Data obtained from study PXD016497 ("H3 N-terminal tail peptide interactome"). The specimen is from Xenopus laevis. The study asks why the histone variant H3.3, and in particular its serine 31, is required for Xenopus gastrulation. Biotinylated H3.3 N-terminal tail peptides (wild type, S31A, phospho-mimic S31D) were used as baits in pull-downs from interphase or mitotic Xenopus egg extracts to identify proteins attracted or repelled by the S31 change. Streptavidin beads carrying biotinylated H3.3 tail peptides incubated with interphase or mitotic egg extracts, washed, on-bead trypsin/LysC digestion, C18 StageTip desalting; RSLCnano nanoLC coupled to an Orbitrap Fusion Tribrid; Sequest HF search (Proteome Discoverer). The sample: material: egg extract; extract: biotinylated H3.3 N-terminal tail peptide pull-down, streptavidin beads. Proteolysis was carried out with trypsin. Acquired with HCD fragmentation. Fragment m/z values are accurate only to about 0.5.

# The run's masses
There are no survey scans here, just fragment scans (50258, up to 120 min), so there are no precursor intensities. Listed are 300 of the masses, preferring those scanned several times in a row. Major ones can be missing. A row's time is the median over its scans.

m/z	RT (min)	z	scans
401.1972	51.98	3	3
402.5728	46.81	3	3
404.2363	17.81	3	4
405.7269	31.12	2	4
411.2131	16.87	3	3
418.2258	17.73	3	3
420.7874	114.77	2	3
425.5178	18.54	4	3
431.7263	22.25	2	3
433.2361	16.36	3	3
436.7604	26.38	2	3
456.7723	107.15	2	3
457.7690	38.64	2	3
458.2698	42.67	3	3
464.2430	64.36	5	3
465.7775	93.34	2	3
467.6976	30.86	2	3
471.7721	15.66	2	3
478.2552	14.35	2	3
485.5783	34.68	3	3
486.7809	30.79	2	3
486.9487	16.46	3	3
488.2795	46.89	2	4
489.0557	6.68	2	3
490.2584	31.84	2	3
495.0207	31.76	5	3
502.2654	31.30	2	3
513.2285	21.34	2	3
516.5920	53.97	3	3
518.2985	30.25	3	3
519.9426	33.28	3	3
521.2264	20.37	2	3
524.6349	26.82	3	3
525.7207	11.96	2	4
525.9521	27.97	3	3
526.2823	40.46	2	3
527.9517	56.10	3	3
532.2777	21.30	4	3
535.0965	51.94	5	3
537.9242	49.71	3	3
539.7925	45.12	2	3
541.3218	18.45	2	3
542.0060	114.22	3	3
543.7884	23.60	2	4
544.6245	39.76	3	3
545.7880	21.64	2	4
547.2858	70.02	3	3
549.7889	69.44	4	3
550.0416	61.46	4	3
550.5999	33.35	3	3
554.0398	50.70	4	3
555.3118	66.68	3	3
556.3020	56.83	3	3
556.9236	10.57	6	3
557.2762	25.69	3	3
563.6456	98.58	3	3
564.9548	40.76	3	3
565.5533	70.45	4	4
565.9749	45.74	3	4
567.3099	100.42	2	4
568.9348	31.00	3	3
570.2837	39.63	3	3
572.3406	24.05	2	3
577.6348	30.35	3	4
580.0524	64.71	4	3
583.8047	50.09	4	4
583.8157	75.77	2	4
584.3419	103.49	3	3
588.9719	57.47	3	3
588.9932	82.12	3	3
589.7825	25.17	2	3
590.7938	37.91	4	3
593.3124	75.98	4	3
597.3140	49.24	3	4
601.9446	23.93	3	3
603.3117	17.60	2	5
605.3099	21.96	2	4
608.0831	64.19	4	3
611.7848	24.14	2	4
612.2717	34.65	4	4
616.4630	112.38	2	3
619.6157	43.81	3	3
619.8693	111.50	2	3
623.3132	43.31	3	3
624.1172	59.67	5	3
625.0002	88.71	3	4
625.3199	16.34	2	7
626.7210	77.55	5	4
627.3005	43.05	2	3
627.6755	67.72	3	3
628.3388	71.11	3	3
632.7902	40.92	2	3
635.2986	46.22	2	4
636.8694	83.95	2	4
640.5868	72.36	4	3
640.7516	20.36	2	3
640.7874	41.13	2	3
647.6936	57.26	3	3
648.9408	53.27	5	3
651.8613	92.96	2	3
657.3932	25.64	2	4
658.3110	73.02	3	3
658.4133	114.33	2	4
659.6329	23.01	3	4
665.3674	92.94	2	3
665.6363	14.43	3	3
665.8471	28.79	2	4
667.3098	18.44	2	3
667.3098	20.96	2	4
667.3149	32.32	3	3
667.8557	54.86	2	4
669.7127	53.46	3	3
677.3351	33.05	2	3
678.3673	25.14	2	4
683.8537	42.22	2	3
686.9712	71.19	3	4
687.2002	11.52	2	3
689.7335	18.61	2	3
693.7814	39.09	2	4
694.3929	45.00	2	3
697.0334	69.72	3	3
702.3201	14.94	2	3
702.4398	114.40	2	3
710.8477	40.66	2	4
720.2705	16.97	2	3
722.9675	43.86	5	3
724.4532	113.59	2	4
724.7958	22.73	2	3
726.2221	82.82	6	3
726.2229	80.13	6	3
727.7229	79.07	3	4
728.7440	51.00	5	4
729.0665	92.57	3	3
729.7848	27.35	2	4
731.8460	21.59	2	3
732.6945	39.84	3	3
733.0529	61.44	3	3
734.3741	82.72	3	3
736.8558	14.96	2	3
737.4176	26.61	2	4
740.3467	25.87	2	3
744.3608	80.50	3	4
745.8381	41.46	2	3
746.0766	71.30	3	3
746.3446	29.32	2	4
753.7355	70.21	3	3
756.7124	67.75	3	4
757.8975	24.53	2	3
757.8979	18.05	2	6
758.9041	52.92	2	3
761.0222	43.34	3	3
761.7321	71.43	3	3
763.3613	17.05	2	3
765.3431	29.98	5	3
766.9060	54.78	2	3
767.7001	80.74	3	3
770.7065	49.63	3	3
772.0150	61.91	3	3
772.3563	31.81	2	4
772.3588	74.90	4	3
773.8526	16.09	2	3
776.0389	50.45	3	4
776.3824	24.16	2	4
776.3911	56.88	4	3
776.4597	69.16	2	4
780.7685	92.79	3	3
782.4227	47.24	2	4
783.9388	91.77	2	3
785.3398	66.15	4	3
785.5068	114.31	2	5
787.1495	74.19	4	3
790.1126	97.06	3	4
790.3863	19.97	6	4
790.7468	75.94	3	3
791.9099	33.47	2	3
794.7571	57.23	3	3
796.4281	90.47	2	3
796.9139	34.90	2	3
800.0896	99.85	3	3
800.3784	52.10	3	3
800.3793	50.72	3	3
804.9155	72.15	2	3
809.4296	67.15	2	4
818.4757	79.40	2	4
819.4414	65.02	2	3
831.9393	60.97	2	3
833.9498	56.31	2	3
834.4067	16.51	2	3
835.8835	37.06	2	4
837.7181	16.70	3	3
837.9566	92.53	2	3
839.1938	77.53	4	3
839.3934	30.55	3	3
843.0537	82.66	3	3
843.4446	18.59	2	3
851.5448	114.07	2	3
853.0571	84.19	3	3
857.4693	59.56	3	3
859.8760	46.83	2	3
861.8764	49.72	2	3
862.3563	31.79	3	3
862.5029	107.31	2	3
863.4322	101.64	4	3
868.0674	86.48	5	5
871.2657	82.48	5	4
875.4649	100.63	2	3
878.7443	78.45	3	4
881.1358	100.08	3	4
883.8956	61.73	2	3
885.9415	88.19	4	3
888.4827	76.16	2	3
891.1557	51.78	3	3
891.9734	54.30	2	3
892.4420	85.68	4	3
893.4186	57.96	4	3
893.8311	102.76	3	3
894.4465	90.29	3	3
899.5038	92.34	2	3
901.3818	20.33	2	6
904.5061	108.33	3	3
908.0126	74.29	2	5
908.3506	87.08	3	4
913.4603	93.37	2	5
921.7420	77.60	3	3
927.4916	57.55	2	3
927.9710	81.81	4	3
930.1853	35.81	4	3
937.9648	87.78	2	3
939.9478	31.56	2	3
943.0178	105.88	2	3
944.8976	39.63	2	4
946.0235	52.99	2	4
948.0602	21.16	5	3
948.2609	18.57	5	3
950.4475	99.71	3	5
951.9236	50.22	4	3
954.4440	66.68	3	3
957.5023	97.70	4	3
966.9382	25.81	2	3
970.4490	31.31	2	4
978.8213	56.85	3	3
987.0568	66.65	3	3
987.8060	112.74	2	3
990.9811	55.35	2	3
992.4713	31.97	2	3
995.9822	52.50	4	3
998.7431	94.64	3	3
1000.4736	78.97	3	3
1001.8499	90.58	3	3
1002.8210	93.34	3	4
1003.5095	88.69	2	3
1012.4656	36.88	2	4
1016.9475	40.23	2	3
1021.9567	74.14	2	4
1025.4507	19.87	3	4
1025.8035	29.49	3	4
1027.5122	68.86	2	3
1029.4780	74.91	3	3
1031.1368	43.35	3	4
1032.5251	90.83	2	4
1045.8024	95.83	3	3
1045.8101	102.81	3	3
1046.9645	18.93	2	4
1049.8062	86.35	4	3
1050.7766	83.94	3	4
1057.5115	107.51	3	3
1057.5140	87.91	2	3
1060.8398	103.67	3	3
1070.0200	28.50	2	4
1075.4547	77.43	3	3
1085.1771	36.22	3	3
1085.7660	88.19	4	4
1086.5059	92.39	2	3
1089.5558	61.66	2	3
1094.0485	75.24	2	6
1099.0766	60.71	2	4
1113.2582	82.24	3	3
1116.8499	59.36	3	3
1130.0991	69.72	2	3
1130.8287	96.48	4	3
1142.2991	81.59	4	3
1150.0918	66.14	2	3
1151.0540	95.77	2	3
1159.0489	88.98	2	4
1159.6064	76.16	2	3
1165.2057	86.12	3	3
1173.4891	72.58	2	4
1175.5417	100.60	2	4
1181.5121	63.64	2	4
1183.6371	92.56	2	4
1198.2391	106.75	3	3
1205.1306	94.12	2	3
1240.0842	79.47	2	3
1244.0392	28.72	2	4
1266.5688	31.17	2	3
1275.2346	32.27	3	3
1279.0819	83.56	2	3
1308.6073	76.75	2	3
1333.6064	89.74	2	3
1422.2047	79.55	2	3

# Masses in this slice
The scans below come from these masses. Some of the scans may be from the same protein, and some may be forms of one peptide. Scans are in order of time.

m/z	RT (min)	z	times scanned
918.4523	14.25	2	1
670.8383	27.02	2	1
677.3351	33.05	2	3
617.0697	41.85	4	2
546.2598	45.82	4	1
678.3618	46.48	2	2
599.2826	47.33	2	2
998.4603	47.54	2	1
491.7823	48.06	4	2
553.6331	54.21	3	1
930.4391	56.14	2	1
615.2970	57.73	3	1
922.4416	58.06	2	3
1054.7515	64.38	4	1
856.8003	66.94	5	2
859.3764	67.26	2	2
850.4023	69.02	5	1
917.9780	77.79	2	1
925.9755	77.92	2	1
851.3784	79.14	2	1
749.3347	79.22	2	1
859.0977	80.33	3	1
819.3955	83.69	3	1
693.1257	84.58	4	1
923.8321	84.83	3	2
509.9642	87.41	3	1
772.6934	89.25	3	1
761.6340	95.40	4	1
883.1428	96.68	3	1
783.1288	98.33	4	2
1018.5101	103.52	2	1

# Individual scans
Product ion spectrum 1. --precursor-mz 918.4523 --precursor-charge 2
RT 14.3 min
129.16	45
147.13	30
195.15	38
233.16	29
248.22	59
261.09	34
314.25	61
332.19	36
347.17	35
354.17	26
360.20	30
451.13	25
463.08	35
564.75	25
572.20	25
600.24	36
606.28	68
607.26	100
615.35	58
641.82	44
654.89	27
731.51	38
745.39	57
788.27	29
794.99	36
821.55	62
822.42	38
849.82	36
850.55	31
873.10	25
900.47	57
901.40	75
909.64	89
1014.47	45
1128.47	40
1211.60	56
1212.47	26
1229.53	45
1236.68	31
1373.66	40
Best hit: HGHMHGMLINTPYVTK
P(correct): 99%
Ions assigned:
129.16 → y1-H2O
147.13 → y1
195.15 → b2
248.22 → y2
332.19 → b3
347.17 → y3
451.13 → b8++
463.08 → b4
564.75 → b10++
572.20 → a5
600.24 → b5
607.26 → y5
615.35 → b11++
654.89 → b12-H2O++
745.39 → b13++
788.27 → b7
794.99 → b14++
821.55 → y14++
849.82 → y15++
901.40 → b8
909.64 → p-H2O++
1014.47 → b9
1128.47 → b10
1211.60 → b11-H2O
1212.47 → b11-H2O iso1
1229.53 → b11
1236.68 → y11
1373.66 → y12

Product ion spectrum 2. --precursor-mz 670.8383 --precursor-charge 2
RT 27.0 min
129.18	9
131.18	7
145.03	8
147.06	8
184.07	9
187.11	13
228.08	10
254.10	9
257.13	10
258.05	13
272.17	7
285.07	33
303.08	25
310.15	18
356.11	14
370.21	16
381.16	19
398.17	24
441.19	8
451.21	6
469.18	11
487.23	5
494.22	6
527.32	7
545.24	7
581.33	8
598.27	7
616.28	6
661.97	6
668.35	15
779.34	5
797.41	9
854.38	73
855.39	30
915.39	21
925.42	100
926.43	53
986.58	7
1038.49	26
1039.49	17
Best hit: GSGTIAGESSLAYK
P(correct): 99%
Ions assigned:
145.03 → b2
147.06 → y1
184.07 → b3-H2O
285.07 → b4-H2O
303.08 → b4
310.15 → y2
381.16 → y3
398.17 → b5-H2O
469.18 → b6-H2O
487.23 → b6
494.22 → y4
581.33 → y5
661.97 → p-H2O++
668.35 → y6
779.34 → y7-H2O
797.41 → y7
854.38 → y8
855.39 → y8 iso1
925.42 → y9
926.43 → y9 iso1
1038.49 → y10
1039.49 → y10 iso1

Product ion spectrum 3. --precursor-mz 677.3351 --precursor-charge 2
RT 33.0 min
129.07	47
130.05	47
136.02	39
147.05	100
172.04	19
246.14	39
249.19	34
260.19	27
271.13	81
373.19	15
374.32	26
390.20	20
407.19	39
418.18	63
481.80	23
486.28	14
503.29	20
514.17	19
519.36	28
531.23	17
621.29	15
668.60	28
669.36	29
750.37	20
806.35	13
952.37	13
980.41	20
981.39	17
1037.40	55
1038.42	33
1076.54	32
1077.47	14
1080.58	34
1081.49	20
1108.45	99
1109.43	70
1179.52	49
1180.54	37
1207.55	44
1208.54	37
Best hit: RWFMETEGAVK
P(correct): 99%
Ions assigned:
129.07 → a1 or y1-H2O
147.05 → y1
246.14 → y2
374.32 → y4
481.80 → b7-H2O++
486.28 → y5-NH3
503.29 → y5
519.36 → b8++
621.29 → b4
668.60 → p-H2O++
750.37 → b5
952.37 → a7
980.41 → b7
1037.40 → b8
1038.42 → b8 iso1
1108.45 → b9
1109.43 → b9 iso1
1207.55 → b10
1208.54 → b10 iso1

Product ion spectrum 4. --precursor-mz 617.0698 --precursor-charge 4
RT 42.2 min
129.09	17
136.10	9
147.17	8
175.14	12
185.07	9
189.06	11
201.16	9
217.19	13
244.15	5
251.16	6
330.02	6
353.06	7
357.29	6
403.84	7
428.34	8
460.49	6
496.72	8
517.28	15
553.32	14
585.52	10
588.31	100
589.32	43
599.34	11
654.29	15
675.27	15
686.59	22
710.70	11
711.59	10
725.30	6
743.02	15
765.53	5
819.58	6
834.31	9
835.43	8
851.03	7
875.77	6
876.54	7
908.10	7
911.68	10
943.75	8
Best hit: SEILHANSELSDIHIQSM[Oxidation]LRR
P(correct): 99%
Ions assigned:
175.14 → y1
189.06 → a2
217.19 → b2
330.02 → b3
403.84 → y6++
460.49 → y7++
585.52 → y9++
675.27 → y17+++
686.59 → y11++
743.02 → y12++
834.31 → b8-H2O
851.03 → y14++
908.10 → y15++
943.75 → y16++

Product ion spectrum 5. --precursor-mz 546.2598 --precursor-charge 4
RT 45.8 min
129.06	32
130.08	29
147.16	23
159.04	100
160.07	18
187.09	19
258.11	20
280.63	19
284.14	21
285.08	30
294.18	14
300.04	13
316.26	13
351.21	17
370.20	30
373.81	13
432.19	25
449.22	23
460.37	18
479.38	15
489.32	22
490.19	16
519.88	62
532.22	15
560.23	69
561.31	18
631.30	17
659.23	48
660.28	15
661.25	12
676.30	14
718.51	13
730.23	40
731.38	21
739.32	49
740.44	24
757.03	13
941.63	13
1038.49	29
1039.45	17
Best hit: HM[Oxidation]FQVAWNNPSDPYKGFK
P(correct): 99%
Ions assigned:
129.06 → y1-H2O
147.16 → y1
159.04 → W immonium
280.63 → b4++
285.08 → b2
294.18 → y2
351.21 → y3
370.20 → y6++
432.19 → b3
479.38 → y4
519.88 → y9++
532.22 → a4
560.23 → b4
561.31 → b4 iso1
631.30 → a5
659.23 → b5
660.28 → b5 iso1
730.23 → b6
731.38 → b6 iso1
739.32 → y6
740.44 → y6 iso1
1038.49 → y9
1039.45 → y9 iso1

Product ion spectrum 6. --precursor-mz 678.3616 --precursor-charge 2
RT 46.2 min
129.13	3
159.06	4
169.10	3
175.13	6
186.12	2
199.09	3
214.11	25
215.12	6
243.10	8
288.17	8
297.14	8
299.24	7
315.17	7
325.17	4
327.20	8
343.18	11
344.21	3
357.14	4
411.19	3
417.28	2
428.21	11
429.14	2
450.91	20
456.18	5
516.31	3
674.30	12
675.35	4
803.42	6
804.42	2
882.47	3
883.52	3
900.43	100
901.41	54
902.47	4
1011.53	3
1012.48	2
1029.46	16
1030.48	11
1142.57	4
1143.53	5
Best hit: GGVLEPEGTVEIR
P(correct): 99%
Ions assigned:
175.13 → y1
186.12 → a3
214.11 → b3
288.17 → y2
299.24 → a4
327.20 → b4
417.28 → y3
428.21 → a5
450.91 → y8++
456.18 → b5
516.31 → y4
674.30 → y6
675.35 → y6 iso1
803.42 → y7
804.42 → y7 iso1
882.47 → y8-H2O
900.43 → y8
901.41 → y8 iso1
1011.53 → y9-H2O
1029.46 → y9
1030.48 → y9 iso1
1142.57 → y10

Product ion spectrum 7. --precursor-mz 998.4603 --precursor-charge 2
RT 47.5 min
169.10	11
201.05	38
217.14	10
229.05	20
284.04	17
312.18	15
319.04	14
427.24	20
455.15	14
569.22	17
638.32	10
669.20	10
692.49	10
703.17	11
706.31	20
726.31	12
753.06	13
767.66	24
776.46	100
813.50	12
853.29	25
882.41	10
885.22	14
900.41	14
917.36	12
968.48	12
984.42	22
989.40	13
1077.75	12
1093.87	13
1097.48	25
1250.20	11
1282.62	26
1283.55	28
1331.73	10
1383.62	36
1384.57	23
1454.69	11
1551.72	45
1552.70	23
Best hit: EVTDPATGQIMFHSYGDK
P(correct): 99%
Ions assigned:
201.05 → a2
229.05 → b2
312.18 → b3-H2O
319.04 → y3
427.24 → b4-H2O
569.22 → y5
692.49 → y12++
706.31 → y6
776.46 → y14++
853.29 → y7
882.41 → b9-NH3
984.42 → y8
989.40 → p-H2O++
1097.48 → y9
1282.62 → y11
1383.62 → y12
1384.57 → y12 iso1
1454.69 → y13
1551.72 → y14
1552.70 → y14 iso1

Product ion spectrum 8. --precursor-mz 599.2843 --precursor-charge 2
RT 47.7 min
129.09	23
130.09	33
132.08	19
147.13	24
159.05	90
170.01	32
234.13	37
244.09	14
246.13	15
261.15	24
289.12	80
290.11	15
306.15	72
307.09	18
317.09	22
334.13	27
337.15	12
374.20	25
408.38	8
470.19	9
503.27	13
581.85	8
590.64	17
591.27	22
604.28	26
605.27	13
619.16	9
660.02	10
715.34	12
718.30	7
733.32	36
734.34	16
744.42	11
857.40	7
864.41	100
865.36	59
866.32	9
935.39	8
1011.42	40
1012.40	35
Compared with scan 3, this peptide measures about 156.10 Da lighter. Shared peaks include that scan's y1, y2, y4 and y5.
Best hit: WFMETEGAVK
P(correct): 99%
Ions assigned:
129.09 → y1-H2O
130.09 → y1-NH3
147.13 → y1
246.13 → y2
306.15 → a2
317.09 → y3
334.13 → b2
374.20 → y4
503.27 → y5
591.27 → p-NH3++
604.28 → y6
605.27 → y6 iso1
715.34 → y7-H2O
733.32 → y7
734.34 → y7 iso1
864.41 → y8
865.36 → y8 iso1
935.39 → b8-NH3
1011.42 → y9

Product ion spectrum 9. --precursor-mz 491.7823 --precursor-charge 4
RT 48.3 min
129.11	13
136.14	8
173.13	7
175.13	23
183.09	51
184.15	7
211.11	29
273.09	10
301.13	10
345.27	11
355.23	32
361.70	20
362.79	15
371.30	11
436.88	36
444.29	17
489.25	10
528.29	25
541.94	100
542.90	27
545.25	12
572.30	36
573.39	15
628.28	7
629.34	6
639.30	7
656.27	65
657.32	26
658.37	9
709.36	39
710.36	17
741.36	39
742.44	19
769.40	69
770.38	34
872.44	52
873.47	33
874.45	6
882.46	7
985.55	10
Best hit: LREEQLLPIYHQVAVR
P(correct): 99%
Ions assigned:
136.14 → Y immonium
173.13 → y3++
175.13 → y1
345.27 → y3
355.23 → y6++
361.70 → y9+++
371.30 → a3
436.88 → y7++ or y11+++
444.29 → y4
528.29 → b4
541.94 → y9++
572.30 → y5
573.39 → y5 iso1
639.30 → b5-NH3
656.27 → b5
657.32 → b5 iso1
709.36 → y6
710.36 → y6 iso1
741.36 → a6
769.40 → b6
770.38 → b6 iso1
872.44 → y7
873.47 → y7 iso1
882.46 → b7
985.55 → y8

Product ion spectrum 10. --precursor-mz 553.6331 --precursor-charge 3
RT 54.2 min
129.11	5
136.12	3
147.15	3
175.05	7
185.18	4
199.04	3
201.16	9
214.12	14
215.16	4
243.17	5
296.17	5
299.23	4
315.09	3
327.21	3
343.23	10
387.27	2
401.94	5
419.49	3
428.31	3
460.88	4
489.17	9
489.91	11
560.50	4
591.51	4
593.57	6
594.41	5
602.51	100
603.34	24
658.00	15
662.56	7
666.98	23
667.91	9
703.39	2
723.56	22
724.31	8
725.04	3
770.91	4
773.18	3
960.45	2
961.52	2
Compared with scan 6, this peptide measures about 303.17 Da heavier. The peaks in common include scan 6's b3, b4 and y1. Moved by the same mass, divided by the ion's charge: that scan's y8++ to 602.51 (y10++ here).
Best hit: GGVLEPEGTVEIRFR
P(correct): 99%
Ions assigned:
175.05 → y1
214.12 → b3
296.17 → y4++
299.23 → a4
327.21 → b4
460.88 → y7++
489.17 → y8++
602.51 → y10++
658.00 → y11-H2O++
666.98 → y11++
703.39 → y5-NH3
723.56 → y12++
773.18 → y13++

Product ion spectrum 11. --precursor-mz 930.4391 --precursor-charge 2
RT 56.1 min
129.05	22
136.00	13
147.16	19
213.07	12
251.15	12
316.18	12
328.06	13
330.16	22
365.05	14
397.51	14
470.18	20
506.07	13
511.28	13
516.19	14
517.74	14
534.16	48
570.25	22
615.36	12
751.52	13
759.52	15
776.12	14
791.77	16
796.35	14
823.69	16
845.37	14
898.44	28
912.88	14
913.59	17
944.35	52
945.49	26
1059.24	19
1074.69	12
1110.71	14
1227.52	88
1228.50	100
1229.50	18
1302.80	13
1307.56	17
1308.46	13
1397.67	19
Best hit: SVEM[Oxidation]AVPADPANLDSEAK
P(correct): 90%
Ions assigned:
129.05 → y1-H2O
147.16 → y1
316.18 → b3
330.16 → y3-NH3
506.07 → a5
516.19 → b5-H2O
534.16 → b5
615.36 → b6-H2O
776.12 → y7
898.44 → b9-H2O
944.35 → y9
945.49 → y9 iso1
1059.24 → y10
1227.52 → y12
1397.67 → y14

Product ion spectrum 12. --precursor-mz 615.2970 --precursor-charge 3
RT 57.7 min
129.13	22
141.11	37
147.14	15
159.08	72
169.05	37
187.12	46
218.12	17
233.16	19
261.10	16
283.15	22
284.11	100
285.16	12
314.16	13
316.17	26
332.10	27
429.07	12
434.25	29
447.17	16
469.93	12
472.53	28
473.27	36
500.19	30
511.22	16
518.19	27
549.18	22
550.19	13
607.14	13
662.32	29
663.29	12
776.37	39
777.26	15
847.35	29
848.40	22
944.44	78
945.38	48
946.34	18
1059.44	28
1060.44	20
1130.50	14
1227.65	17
Relative to scan 11, this peptide measures about 15.99 Da lighter. Shared peaks include that scan's b3, y1, y7, y9, y10 and y12. Moved by the same mass: scan 11's b5 to 518.19.
Best hit: SVEMAVPADPANLDSEAK
P(correct): 99%
Ions assigned:
129.13 → y1-H2O
147.14 → y1
159.08 → a2
169.05 → b2-H2O
187.12 → b2
218.12 → y2
316.17 → b3
332.10 → y6++
429.07 → b4-H2O
434.25 → y4
447.17 → b4
472.53 → y9++
500.19 → b5-H2O
518.19 → b5
549.18 → y5
662.32 → y6
663.29 → y6 iso1
776.37 → y7
777.26 → y7 iso1
847.35 → y8
944.44 → y9
945.38 → y9 iso1
1059.44 → y10
1060.44 → y10 iso1
1130.50 → y11
1227.65 → y12

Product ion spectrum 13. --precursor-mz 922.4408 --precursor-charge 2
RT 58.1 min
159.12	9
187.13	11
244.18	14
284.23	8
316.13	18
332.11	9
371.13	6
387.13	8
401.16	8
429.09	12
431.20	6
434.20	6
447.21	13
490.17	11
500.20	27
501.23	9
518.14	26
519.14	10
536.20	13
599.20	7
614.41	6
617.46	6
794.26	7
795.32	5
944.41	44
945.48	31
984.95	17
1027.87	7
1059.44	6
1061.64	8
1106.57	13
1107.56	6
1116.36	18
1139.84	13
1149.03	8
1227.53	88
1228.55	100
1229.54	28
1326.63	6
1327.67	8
The same neutral mass as scan 12, at another charge and at about the same time. Shared peaks include that scan's b2, b3, b4, b5, y4, y9, y10 and y12.
Best hit: SVEMAVPADPANLDSEAK
P(correct): 90%
Ions assigned:
159.12 → a2
187.13 → b2
316.13 → b3
429.09 → b4-H2O
434.20 → y4
447.21 → b4
490.17 → a5
500.20 → b5-H2O
501.23 → b5-H2O iso1
518.14 → b5
519.14 → b5 iso1
599.20 → b6-H2O
614.41 → y12++
617.46 → b6
944.41 → y9
945.48 → y9 iso1
1059.44 → y10
1227.53 → y12
1326.63 → y13

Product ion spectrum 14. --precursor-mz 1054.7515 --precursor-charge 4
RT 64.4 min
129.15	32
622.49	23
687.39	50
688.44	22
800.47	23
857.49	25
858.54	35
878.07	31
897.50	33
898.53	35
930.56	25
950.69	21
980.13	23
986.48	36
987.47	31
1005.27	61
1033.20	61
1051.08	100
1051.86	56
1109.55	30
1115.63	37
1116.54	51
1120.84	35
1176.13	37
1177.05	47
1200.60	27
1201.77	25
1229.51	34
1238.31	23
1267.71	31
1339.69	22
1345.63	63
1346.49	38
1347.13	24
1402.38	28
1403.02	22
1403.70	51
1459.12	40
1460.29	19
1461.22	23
Best hit: ISSMNSAHCEHVEDEGESRYVLTDIIGKEEGIGVENLR
P(correct): 90%
Ions assigned:
622.49 → y11++
687.39 → y6
688.44 → y6 iso1
800.47 → y7
857.49 → y8
897.50 → b24+++
986.48 → y9
1115.63 → y10
1120.84 → b30+++
1176.13 → y31+++
1229.51 → b34+++
1339.69 → y36+++
1345.63 → b24++
1402.38 → b25++
1459.12 → b26++
1461.22 → y26++

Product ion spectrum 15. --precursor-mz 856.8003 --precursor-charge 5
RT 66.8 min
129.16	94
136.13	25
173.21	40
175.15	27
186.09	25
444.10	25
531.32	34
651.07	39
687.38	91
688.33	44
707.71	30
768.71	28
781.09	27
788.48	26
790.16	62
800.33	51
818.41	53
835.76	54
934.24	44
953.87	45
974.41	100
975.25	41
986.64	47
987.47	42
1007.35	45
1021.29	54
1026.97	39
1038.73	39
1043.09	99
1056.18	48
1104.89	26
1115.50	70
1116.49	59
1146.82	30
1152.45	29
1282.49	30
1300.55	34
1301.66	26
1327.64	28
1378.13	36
Best hit: unassigned

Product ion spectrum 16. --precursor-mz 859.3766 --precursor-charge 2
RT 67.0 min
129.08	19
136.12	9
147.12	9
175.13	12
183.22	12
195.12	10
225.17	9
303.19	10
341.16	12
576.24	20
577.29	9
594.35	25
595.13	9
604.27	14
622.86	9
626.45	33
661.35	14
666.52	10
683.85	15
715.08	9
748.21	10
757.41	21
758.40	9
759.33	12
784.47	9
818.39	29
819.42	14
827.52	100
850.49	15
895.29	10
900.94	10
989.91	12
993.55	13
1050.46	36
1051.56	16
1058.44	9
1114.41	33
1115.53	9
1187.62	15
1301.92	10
Best hit: GFFDHGSFM[Oxidation]EIMQR
P(correct): 55%
Alternative assignments: GFFDHGSFMEIM[Oxidation]QR (confidence 45%)
Ions assigned (top candidate):
175.13 → y1
303.19 → y2
576.24 → a5
604.27 → b5
626.45 → y10++
661.35 → b6
683.85 → y11++
757.41 → y12++
850.49 → p-H2O++
895.29 → b8
1114.41 → y9
1115.53 → y9 iso1

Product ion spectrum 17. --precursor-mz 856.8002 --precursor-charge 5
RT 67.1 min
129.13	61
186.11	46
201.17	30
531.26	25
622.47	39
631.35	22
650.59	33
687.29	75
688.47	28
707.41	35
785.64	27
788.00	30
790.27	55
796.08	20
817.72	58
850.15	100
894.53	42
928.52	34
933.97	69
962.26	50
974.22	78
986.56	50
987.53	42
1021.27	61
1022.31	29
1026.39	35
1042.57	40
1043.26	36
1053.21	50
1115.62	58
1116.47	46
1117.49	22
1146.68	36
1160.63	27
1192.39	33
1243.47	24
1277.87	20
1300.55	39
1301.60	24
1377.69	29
Best hit: ISSM[Oxidation]NSAHC[Trioxidation]EHVEDEGESRYVLTDIIGKEEGIGVENLR
P(correct): 20%
Alternative assignments: ISSMNSAHC[Trioxidation]EH[Oxidation]VEDEGESRYVLTDIIGKEEGIGVENLR (confidence 5%); ISSMNSAH[Oxidation]C[Trioxidation]EHVEDEGESRYVLTDIIGKEEGIGVENLR (confidence 5%)
Ions assigned (top candidate):
201.17 → b2
531.26 → y4
631.35 → b11++
687.29 → y6
688.47 → y6 iso1
707.41 → b7
788.00 → y21+++
850.15 → y23+++
928.52 → y17++
974.22 → y26+++
986.56 → y9
1053.21 → y28+++
1115.62 → y10
1116.47 → y10 iso1
1146.68 → y30+++
1243.47 → b11-H2O or y11
1300.55 → y12
1301.60 → y12 iso1
1377.69 → b24++

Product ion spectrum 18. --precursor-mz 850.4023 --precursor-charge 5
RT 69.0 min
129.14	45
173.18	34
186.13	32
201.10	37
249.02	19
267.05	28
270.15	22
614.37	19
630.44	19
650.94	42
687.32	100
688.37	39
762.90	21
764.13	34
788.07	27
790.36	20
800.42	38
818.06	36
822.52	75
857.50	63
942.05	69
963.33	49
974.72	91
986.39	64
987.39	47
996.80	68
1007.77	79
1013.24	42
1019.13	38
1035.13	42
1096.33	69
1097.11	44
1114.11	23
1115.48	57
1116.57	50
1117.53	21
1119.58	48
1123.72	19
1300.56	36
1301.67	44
Best hit: ISSMNSAHC[Dioxidation]EHVEDEGESRYVLTDIIGKEEGIGVENLR
P(correct): 25%
Alternative assignments: ISSM[Dioxidation]NSAHCEHVEDEGESRYVLTDIIGKEEGIGVENLR (confidence 5%)
Ions assigned (top candidate):
173.18 → a2
201.10 → b2
267.05 → b5++
270.15 → b3-H2O or y2-H2O
630.44 → y5
650.94 → y12++
687.32 → y6
688.37 → y6 iso1
764.13 → y14++
788.07 → y21+++
800.42 → y7
857.50 → y8
963.33 → b9
986.39 → y9
987.39 → y9 iso1
1115.48 → y10
1116.57 → y10 iso1
1300.56 → y12

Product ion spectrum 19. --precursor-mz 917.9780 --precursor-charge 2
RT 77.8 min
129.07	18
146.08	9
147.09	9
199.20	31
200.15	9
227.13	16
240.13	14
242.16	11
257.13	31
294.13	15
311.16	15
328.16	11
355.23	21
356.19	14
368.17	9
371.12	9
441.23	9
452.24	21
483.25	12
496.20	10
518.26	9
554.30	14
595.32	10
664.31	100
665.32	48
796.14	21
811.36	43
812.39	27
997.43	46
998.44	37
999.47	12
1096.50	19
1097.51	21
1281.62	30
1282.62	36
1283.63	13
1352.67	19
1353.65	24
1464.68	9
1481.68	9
Best hit: IIQQAGQVWFPDSAFK
P(correct): 99%
Ions assigned:
129.07 → y1-H2O
147.09 → y1
199.20 → a2
227.13 → b2
294.13 → y2
355.23 → b3
452.24 → y4
483.25 → b4
554.30 → b5
664.31 → y6
665.32 → y6 iso1
811.36 → y7
812.39 → y7 iso1
997.43 → y8
998.44 → y8 iso1
1096.50 → y9
1281.62 → y11
1352.67 → y12

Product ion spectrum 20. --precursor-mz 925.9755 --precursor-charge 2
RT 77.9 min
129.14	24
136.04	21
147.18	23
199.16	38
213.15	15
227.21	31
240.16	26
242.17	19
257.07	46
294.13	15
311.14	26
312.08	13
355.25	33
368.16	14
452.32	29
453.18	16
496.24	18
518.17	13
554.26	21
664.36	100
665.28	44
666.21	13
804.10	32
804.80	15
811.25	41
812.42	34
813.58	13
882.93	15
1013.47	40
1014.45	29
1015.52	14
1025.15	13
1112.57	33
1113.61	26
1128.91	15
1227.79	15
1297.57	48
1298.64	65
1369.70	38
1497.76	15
Against scan 19, this peptide measures about 16.00 Da heavier. Shared peaks include scan 19's b2, b3, b5, y1, y2, y4, y6 and y7. Shifted by that mass: scan 19's y8 to 1013.47, y9 to 1112.57, y11 to 1297.57.
Best hit: IIQQAGQVW[Oxidation]FPDSAFK
P(correct): 90%
Ions assigned:
129.14 → y1-H2O
147.18 → y1
199.16 → a2
227.21 → b2
294.13 → y2
355.25 → b3
452.32 → y4
554.26 → b5
664.36 → y6
665.28 → y6 iso1
804.10 → y14-H2O++
811.25 → y7
1013.47 → y8
1014.45 → y8 iso1
1112.57 → y9
1113.61 → y9 iso1
1297.57 → y11

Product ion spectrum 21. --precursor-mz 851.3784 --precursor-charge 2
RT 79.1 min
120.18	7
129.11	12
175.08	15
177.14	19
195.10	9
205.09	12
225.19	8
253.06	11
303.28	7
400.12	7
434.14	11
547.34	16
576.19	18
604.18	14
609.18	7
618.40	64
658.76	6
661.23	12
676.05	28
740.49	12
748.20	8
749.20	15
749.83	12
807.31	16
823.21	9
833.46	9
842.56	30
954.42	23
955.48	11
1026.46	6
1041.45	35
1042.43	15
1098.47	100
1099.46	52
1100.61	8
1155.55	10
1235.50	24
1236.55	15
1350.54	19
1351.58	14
Best hit: GFFDHGSFMEIMQR
P(correct): 99%
Ions assigned:
120.18 → F immonium
175.08 → y1
177.14 → a2
205.09 → b2
303.28 → y2
434.14 → y3
547.34 → y4
576.19 → a5
604.18 → b5
609.18 → y10-H2O++
618.40 → y10++
661.23 → b6
676.05 → y11++
740.49 → y12-H2O++
748.20 → b7
749.20 → y12++
807.31 → y6
842.56 → p-H2O++
954.42 → y7
955.48 → y7 iso1
1026.46 → b9
1041.45 → y8
1042.43 → y8 iso1
1098.47 → y9
1099.46 → y9 iso1
1155.55 → b10
1235.50 → y10
1236.55 → y10 iso1
1350.54 → y11
1351.58 → y11 iso1

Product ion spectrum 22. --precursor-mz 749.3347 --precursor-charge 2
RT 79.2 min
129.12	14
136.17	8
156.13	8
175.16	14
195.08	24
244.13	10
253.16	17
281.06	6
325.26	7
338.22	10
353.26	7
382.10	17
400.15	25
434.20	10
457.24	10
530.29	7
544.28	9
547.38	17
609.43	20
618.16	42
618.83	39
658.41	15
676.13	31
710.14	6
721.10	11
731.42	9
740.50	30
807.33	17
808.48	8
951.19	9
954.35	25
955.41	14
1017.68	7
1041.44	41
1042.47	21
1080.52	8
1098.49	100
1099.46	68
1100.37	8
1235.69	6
Compared with scan 21, this peptide measures about 204.09 Da lighter. Shared peaks include that scan's y3, y4, y6, y7, y8, y9, y10 and y10++. Moved by the same mass: that scan's b5 to 400.15 (b3 here), b6 to 457.24 (b4 here), b7 to 544.28 (b5 here), b10 to 951.19 (b8 here).
Best hit: FDHGSFMEIMQR
P(correct): 99%
Ions assigned:
175.16 → y1
382.10 → b3-H2O
400.15 → b3
434.20 → y3
457.24 → b4
530.29 → y4-NH3
544.28 → b5
547.38 → y4
609.43 → y10-H2O++
618.16 → y10++
658.41 → y5-H2O
676.13 → y5 or y11++
740.50 → p-H2O++
807.33 → y6
808.48 → y6 iso1
951.19 → b8
954.35 → y7
955.41 → y7 iso1
1041.44 → y8
1042.47 → y8 iso1
1080.52 → y9-H2O
1098.49 → y9
1099.46 → y9 iso1
1235.69 → y10

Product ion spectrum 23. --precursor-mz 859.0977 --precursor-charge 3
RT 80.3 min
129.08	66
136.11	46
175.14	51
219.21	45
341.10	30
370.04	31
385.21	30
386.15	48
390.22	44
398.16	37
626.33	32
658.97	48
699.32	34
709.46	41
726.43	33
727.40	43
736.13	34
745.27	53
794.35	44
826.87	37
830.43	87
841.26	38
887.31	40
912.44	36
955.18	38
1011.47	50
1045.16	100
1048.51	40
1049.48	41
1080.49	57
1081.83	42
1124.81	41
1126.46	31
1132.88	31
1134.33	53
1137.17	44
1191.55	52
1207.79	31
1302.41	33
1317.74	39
Best hit: GSGTIAGESSLAYKEIVTISM[Oxidation]VSCR
P(correct): 90%
Ions assigned:
136.11 → Y immonium
175.14 → y1
726.43 → b15++
912.44 → y8
1011.47 → y9
1045.16 → y19++
1080.49 → y20++
1124.81 → y10
1137.17 → y21++

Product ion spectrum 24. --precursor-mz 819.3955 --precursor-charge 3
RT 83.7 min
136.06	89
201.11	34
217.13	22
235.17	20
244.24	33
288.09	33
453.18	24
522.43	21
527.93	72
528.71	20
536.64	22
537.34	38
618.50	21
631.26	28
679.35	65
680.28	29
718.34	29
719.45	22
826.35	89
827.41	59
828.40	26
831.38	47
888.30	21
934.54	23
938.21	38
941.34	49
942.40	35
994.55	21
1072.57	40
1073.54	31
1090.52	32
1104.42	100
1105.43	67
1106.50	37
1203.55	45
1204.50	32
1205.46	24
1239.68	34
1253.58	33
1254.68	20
Best hit: RFQAQSLGTTYVYDFPEMFR
P(correct): 99%
Ions assigned:
136.06 → Y immonium
453.18 → y3
618.50 → b11-H2O++
631.26 → b5
679.35 → y5
680.28 → y5 iso1
718.34 → b6
826.35 → y6
827.41 → y6 iso1
831.38 → b7
888.30 → b8
938.21 → b16++
941.34 → y7
942.40 → y7 iso1
1090.52 → b10
1104.42 → y8
1105.43 → y8 iso1
1203.55 → y9
1204.50 → y9 iso1
1253.58 → b11
1254.68 → b11 iso1

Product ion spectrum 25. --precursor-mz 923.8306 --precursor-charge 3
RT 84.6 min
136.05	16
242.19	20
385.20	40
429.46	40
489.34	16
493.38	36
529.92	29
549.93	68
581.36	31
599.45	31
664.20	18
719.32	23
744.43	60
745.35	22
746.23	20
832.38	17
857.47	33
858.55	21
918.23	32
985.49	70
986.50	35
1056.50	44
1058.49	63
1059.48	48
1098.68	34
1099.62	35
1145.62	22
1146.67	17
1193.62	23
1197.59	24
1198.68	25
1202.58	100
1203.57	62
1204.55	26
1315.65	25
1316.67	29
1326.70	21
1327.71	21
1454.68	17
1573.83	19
Best hit: RIDPVYIQIVEQLGSPELTEGERK
P(correct): 99%
Ions assigned:
136.05 → Y immonium
242.19 → a2
385.20 → b3
429.46 → b7++
489.34 → y4
493.38 → b8++
529.92 → y9++
549.93 → b9++
581.36 → b5
599.45 → b10++
664.20 → b11++
719.32 → y6
744.43 → b6
745.35 → b6 iso1
832.38 → y7
857.47 → b7
858.55 → b7 iso1
985.49 → b8
986.50 → b8 iso1
1058.49 → y9
1059.48 → y9 iso1
1098.68 → b9
1145.62 → y10
1146.67 → y10 iso1
1193.62 → y21++
1197.59 → b10
1202.58 → y11
1203.57 → y11 iso1
1315.65 → y12
1326.70 → b11
1327.71 → b11 iso1
1454.68 → b12

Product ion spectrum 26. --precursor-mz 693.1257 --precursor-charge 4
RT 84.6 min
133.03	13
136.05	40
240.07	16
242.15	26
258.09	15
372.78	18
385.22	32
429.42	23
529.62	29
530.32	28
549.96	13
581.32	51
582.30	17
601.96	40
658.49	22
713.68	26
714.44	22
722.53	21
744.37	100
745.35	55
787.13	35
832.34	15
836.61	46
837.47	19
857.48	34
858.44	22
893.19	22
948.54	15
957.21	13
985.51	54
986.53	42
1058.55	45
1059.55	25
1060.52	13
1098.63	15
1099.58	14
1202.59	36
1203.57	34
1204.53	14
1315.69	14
The same neutral mass as scan 25, in a different charge state and at about the same time. Recurring here: that scan's b7++, b8, b9, b9++, y7, y9, y11 and y12.
Best hit: RIDPVYIQIVEQLGSPELTEGERK
P(correct): 99%
Ions assigned:
136.05 → Y immonium
242.15 → a2
372.78 → b6++
385.22 → b3
429.42 → b7++
549.96 → b9++
581.32 → b5
582.30 → b5 iso1
601.96 → y11++
658.49 → y12++
722.53 → y13++
744.37 → b6
745.35 → b6 iso1
787.13 → y14++
832.34 → y7
836.61 → y15++
857.48 → b7
858.44 → b7 iso1
893.19 → y16++
957.21 → y17++
985.51 → b8
986.53 → b8 iso1
1058.55 → y9
1059.55 → y9 iso1
1098.63 → b9
1202.59 → y11
1203.57 → y11 iso1
1315.69 → y12

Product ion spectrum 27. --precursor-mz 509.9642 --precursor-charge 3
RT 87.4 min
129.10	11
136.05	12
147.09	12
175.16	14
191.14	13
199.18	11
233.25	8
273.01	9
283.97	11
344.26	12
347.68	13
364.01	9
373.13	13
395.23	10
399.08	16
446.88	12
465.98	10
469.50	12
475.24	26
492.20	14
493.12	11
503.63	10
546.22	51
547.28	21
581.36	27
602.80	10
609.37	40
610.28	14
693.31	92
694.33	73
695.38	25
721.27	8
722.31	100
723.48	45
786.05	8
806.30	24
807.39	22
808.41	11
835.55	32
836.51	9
Best hit: ERLPLLIFANWR
P(correct): 99%
Ions assigned:
175.16 → y1
399.08 → b3
475.24 → y3
546.22 → y4
547.28 → y4 iso1
581.36 → a5
609.37 → b5
610.28 → b5 iso1
693.31 → y5
722.31 → b6
723.48 → b6 iso1
806.30 → y6
835.55 → b7
836.51 → b7 iso1

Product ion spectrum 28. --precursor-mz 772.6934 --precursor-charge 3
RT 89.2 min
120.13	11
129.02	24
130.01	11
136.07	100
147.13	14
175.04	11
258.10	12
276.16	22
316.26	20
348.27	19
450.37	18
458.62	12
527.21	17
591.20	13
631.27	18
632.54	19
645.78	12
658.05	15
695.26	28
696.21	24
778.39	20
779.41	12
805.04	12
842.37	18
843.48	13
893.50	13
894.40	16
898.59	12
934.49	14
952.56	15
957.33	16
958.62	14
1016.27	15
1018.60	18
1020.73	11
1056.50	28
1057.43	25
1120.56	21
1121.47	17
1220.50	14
Best hit: FQAQSLGTTYVYDFPEM[Oxidation]FR
P(correct): 90%
Ions assigned:
120.13 → F immonium
136.07 → Y immonium
175.04 → y1
258.10 → b2-H2O
276.16 → b2
348.27 → y5++
695.26 → y5
842.37 → y6
934.49 → b9
957.33 → y7
1120.56 → y8
1121.47 → y8 iso1

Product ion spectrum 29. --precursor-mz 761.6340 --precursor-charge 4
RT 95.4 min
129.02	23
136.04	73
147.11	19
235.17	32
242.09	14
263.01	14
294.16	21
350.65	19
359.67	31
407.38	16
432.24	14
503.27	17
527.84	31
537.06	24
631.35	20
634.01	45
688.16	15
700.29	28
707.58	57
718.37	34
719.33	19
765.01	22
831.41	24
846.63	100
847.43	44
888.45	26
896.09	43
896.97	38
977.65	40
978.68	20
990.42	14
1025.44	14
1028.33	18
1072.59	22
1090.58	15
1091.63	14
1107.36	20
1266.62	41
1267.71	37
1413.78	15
Compared with scan 24, this peptide measures about 587.34 Da heavier. The peaks in common include scan 24's b5, b6, b7, b8 and b10. Moved by the same mass: that scan's y5 to 1266.62 (y10 here), y6 to 1413.78 (y11 here).
Best hit: RFQAQSLGTTYVYDFPEMFRQALFK
P(correct): 99%
Ions assigned:
129.02 → a1 or y1-H2O
136.04 → Y immonium
147.11 → y1
294.16 → y2
359.67 → b6++
407.38 → y3 or b7-H2O++
432.24 → b3
503.27 → b4
631.35 → b5
634.01 → y10++
700.29 → b6-H2O
707.58 → y11++
718.37 → b6
719.33 → b6 iso1
765.01 → y12++
831.41 → b7
846.63 → y13++
888.45 → b8
896.09 → y14++
977.65 → y15++
1028.33 → y16++
1072.59 → b10-H2O
1090.58 → b10
1107.36 → y18++
1266.62 → y10
1267.71 → y10 iso1
1413.78 → y11

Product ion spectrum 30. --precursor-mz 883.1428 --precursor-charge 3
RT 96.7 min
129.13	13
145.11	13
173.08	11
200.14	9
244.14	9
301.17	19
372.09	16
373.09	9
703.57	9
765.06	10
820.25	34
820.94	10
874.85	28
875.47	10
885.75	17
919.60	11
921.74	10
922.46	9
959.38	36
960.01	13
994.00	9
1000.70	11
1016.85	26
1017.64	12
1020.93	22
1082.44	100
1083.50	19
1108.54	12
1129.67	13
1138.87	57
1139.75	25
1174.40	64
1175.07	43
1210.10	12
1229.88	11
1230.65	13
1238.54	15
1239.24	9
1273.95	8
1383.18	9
Best hit: TAQAIMDFNKERLPLLIFANWR
P(correct): 99%
Ions assigned:
145.11 → a2
173.08 → b2
301.17 → b3
372.09 → b4
703.57 → b12++
885.75 → y14++
919.60 → y7
921.74 → b16++
959.38 → y15++
1016.85 → y16++
1082.44 → y17++
1129.67 → y9
1138.87 → y18++
1174.40 → y19++
1238.54 → y20++
1273.95 → y21++

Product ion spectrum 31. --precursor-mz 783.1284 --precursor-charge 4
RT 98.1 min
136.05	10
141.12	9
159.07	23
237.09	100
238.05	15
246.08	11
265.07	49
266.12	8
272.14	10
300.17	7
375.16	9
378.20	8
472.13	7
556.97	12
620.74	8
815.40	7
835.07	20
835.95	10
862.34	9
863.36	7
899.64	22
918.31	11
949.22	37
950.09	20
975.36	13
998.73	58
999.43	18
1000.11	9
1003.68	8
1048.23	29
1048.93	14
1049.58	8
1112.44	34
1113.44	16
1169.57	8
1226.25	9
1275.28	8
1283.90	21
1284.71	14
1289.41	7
Best hit: TYLWDNNQVVVEWLEKHLNEEDEAR
P(correct): 99%
Ions assigned:
136.05 → Y immonium
159.07 → W immonium
237.09 → a2
246.08 → y2
265.07 → b2
375.16 → y3
378.20 → b3
472.13 → y4-H2O
556.97 → y9++ or y13+++
620.74 → y10++
815.40 → b13-H2O++
835.07 → y13++
862.34 → y7
899.64 → y14++
918.31 → y22+++
949.22 → y15++
975.36 → y8
998.73 → y16++
1048.23 → y17++
1112.44 → y9
1113.44 → y9 iso1
1169.57 → y19++
1226.25 → y20++
1283.90 → y21++

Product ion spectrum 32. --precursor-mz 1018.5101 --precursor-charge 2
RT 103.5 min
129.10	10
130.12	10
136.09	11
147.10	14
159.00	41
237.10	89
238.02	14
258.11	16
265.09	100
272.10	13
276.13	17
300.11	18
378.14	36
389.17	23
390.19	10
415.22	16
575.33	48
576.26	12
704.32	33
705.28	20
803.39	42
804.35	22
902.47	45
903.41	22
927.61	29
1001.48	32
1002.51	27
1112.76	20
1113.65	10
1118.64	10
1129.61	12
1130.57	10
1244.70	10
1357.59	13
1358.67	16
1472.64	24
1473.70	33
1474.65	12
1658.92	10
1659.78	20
Best hit: TYLWDNNQVVVEWLEK
P(correct): 99%
Ions assigned:
129.10 → y1-H2O
130.12 → y1-NH3
136.09 → Y immonium
147.10 → y1
159.00 → W immonium
237.10 → a2
258.11 → y2-H2O
265.09 → b2
276.13 → y2
378.14 → b3
389.17 → y3
575.33 → y4
576.26 → y4 iso1
704.32 → y5
803.39 → y6
804.35 → y6 iso1
902.47 → y7
903.41 → y7 iso1
1001.48 → y8
1129.61 → y9
1130.57 → y9 iso1
1357.59 → y11
1472.64 → y12
1658.92 → y13

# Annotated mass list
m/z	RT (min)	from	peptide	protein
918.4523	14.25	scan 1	HGHMHGMLINTPYVTK	acetyl-CoA carboxylase (A0A1L8HZX3)
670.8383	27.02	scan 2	GSGTIAGESSLAYK	acetyl-CoA carboxylase (A0A1L8HZX3)
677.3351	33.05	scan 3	RWFMETEGAVK	acetyl-CoA carboxylase (A0A1L8HZX3)
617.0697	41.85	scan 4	SEILHANSELSDIHIQSM[Oxidation]LRR	acetyl-CoA carboxylase (A0A1L8HZX3)
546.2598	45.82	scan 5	HM[Oxidation]FQVAWNNPSDPYKGFK	acetyl-CoA carboxylase (A0A1L8HZX3)
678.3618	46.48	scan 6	GGVLEPEGTVEIR	acetyl-CoA carboxylase (A0A1L8HZX3)
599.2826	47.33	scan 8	WFMETEGAVK	acetyl-CoA carboxylase (A0A1L8HZX3)
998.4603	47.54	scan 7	EVTDPATGQIMFHSYGDK	acetyl-CoA carboxylase (A0A1L8HZX3)
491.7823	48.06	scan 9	LREEQLLPIYHQVAVR	acetyl-CoA carboxylase (A0A1L8HZX3)
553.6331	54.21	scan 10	GGVLEPEGTVEIRFR	acetyl-CoA carboxylase (A0A1L8HZX3)
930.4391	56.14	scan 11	SVEM[Oxidation]AVPADPANLDSEAK	acetyl-CoA carboxylase (A0A1L8HZX3)
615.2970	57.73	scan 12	SVEMAVPADPANLDSEAK	acetyl-CoA carboxylase (A0A1L8HZX3)
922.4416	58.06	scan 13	SVEMAVPADPANLDSEAK	acetyl-CoA carboxylase (A0A1L8HZX3)
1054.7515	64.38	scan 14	ISSMNSAHCEHVEDEGESRYVLTDIIGKEEGIGVENLR	acetyl-CoA carboxylase (A0A1L8HZX3)
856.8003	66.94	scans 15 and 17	ISSM[Oxidation]NSAHC[Trioxidation]EHVEDEGESRYVLTDIIGKEEGIGVENLR (only a guess)	acetyl-CoA carboxylase (A0A1L8HZX3), if the peptide is right
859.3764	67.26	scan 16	GFFDHGSFM[Oxidation]EIMQR (site uncertain)	acetyl-CoA carboxylase (A0A1L8HZX3)
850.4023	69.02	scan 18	ISSMNSAHC[Dioxidation]EHVEDEGESRYVLTDIIGKEEGIGVENLR (only a guess)	acetyl-CoA carboxylase (A0A1L8HZX3), if the peptide is right
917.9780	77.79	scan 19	IIQQAGQVWFPDSAFK	acetyl-CoA carboxylase (A0A1L8HZX3)
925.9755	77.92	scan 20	IIQQAGQVW[Oxidation]FPDSAFK	acetyl-CoA carboxylase (A0A1L8HZX3)
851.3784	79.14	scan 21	GFFDHGSFMEIMQR	acetyl-CoA carboxylase (A0A1L8HZX3)
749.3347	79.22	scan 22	FDHGSFMEIMQR	acetyl-CoA carboxylase (A0A1L8HZX3)
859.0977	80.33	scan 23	GSGTIAGESSLAYKEIVTISM[Oxidation]VSCR	acetyl-CoA carboxylase (A0A1L8HZX3)
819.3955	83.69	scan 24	RFQAQSLGTTYVYDFPEMFR	acetyl-CoA carboxylase (A0A1L8HZX3)
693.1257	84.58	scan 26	RIDPVYIQIVEQLGSPELTEGERK	acetyl-CoA carboxylase (A0A1L8HZX3)
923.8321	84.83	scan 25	RIDPVYIQIVEQLGSPELTEGERK	acetyl-CoA carboxylase (A0A1L8HZX3)
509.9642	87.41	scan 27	ERLPLLIFANWR	acetyl-CoA carboxylase (A0A1L8HZX3)
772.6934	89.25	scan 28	FQAQSLGTTYVYDFPEM[Oxidation]FR	acetyl-CoA carboxylase (A0A1L8HZX3)
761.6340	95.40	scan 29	RFQAQSLGTTYVYDFPEMFRQALFK	acetyl-CoA carboxylase (A0A1L8HZX3)
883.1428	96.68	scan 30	TAQAIMDFNKERLPLLIFANWR	acetyl-CoA carboxylase (A0A1L8HZX3)
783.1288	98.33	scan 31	TYLWDNNQVVVEWLEKHLNEEDEAR	acetyl-CoA carboxylase (A0A1L8HZX3)
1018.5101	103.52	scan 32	TYLWDNNQVVVEWLEK	acetyl-CoA carboxylase (A0A1L8HZX3)

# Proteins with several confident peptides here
- Scans 1, 2, 3, 4, 5, 6, 7, 8, 9, 10, 11, 12, 13, 14, 16, 19, 20, 21, 22, 23, 24, 25, 26, 27, 28, 29, 30, 31 and 32: 24 peptides of acetyl-CoA carboxylase (LOC108715603, A0A1L8HZX3). These scans cover residues 1634-1667, 1674-1698, 1811-1828, 1840-1902, 2032-2045, 2071-2126, 2194-2208, 2218-2241, 2249-2264 and 2309-2364 of its 2426 residues. Scans 17 and 18 may belong here too.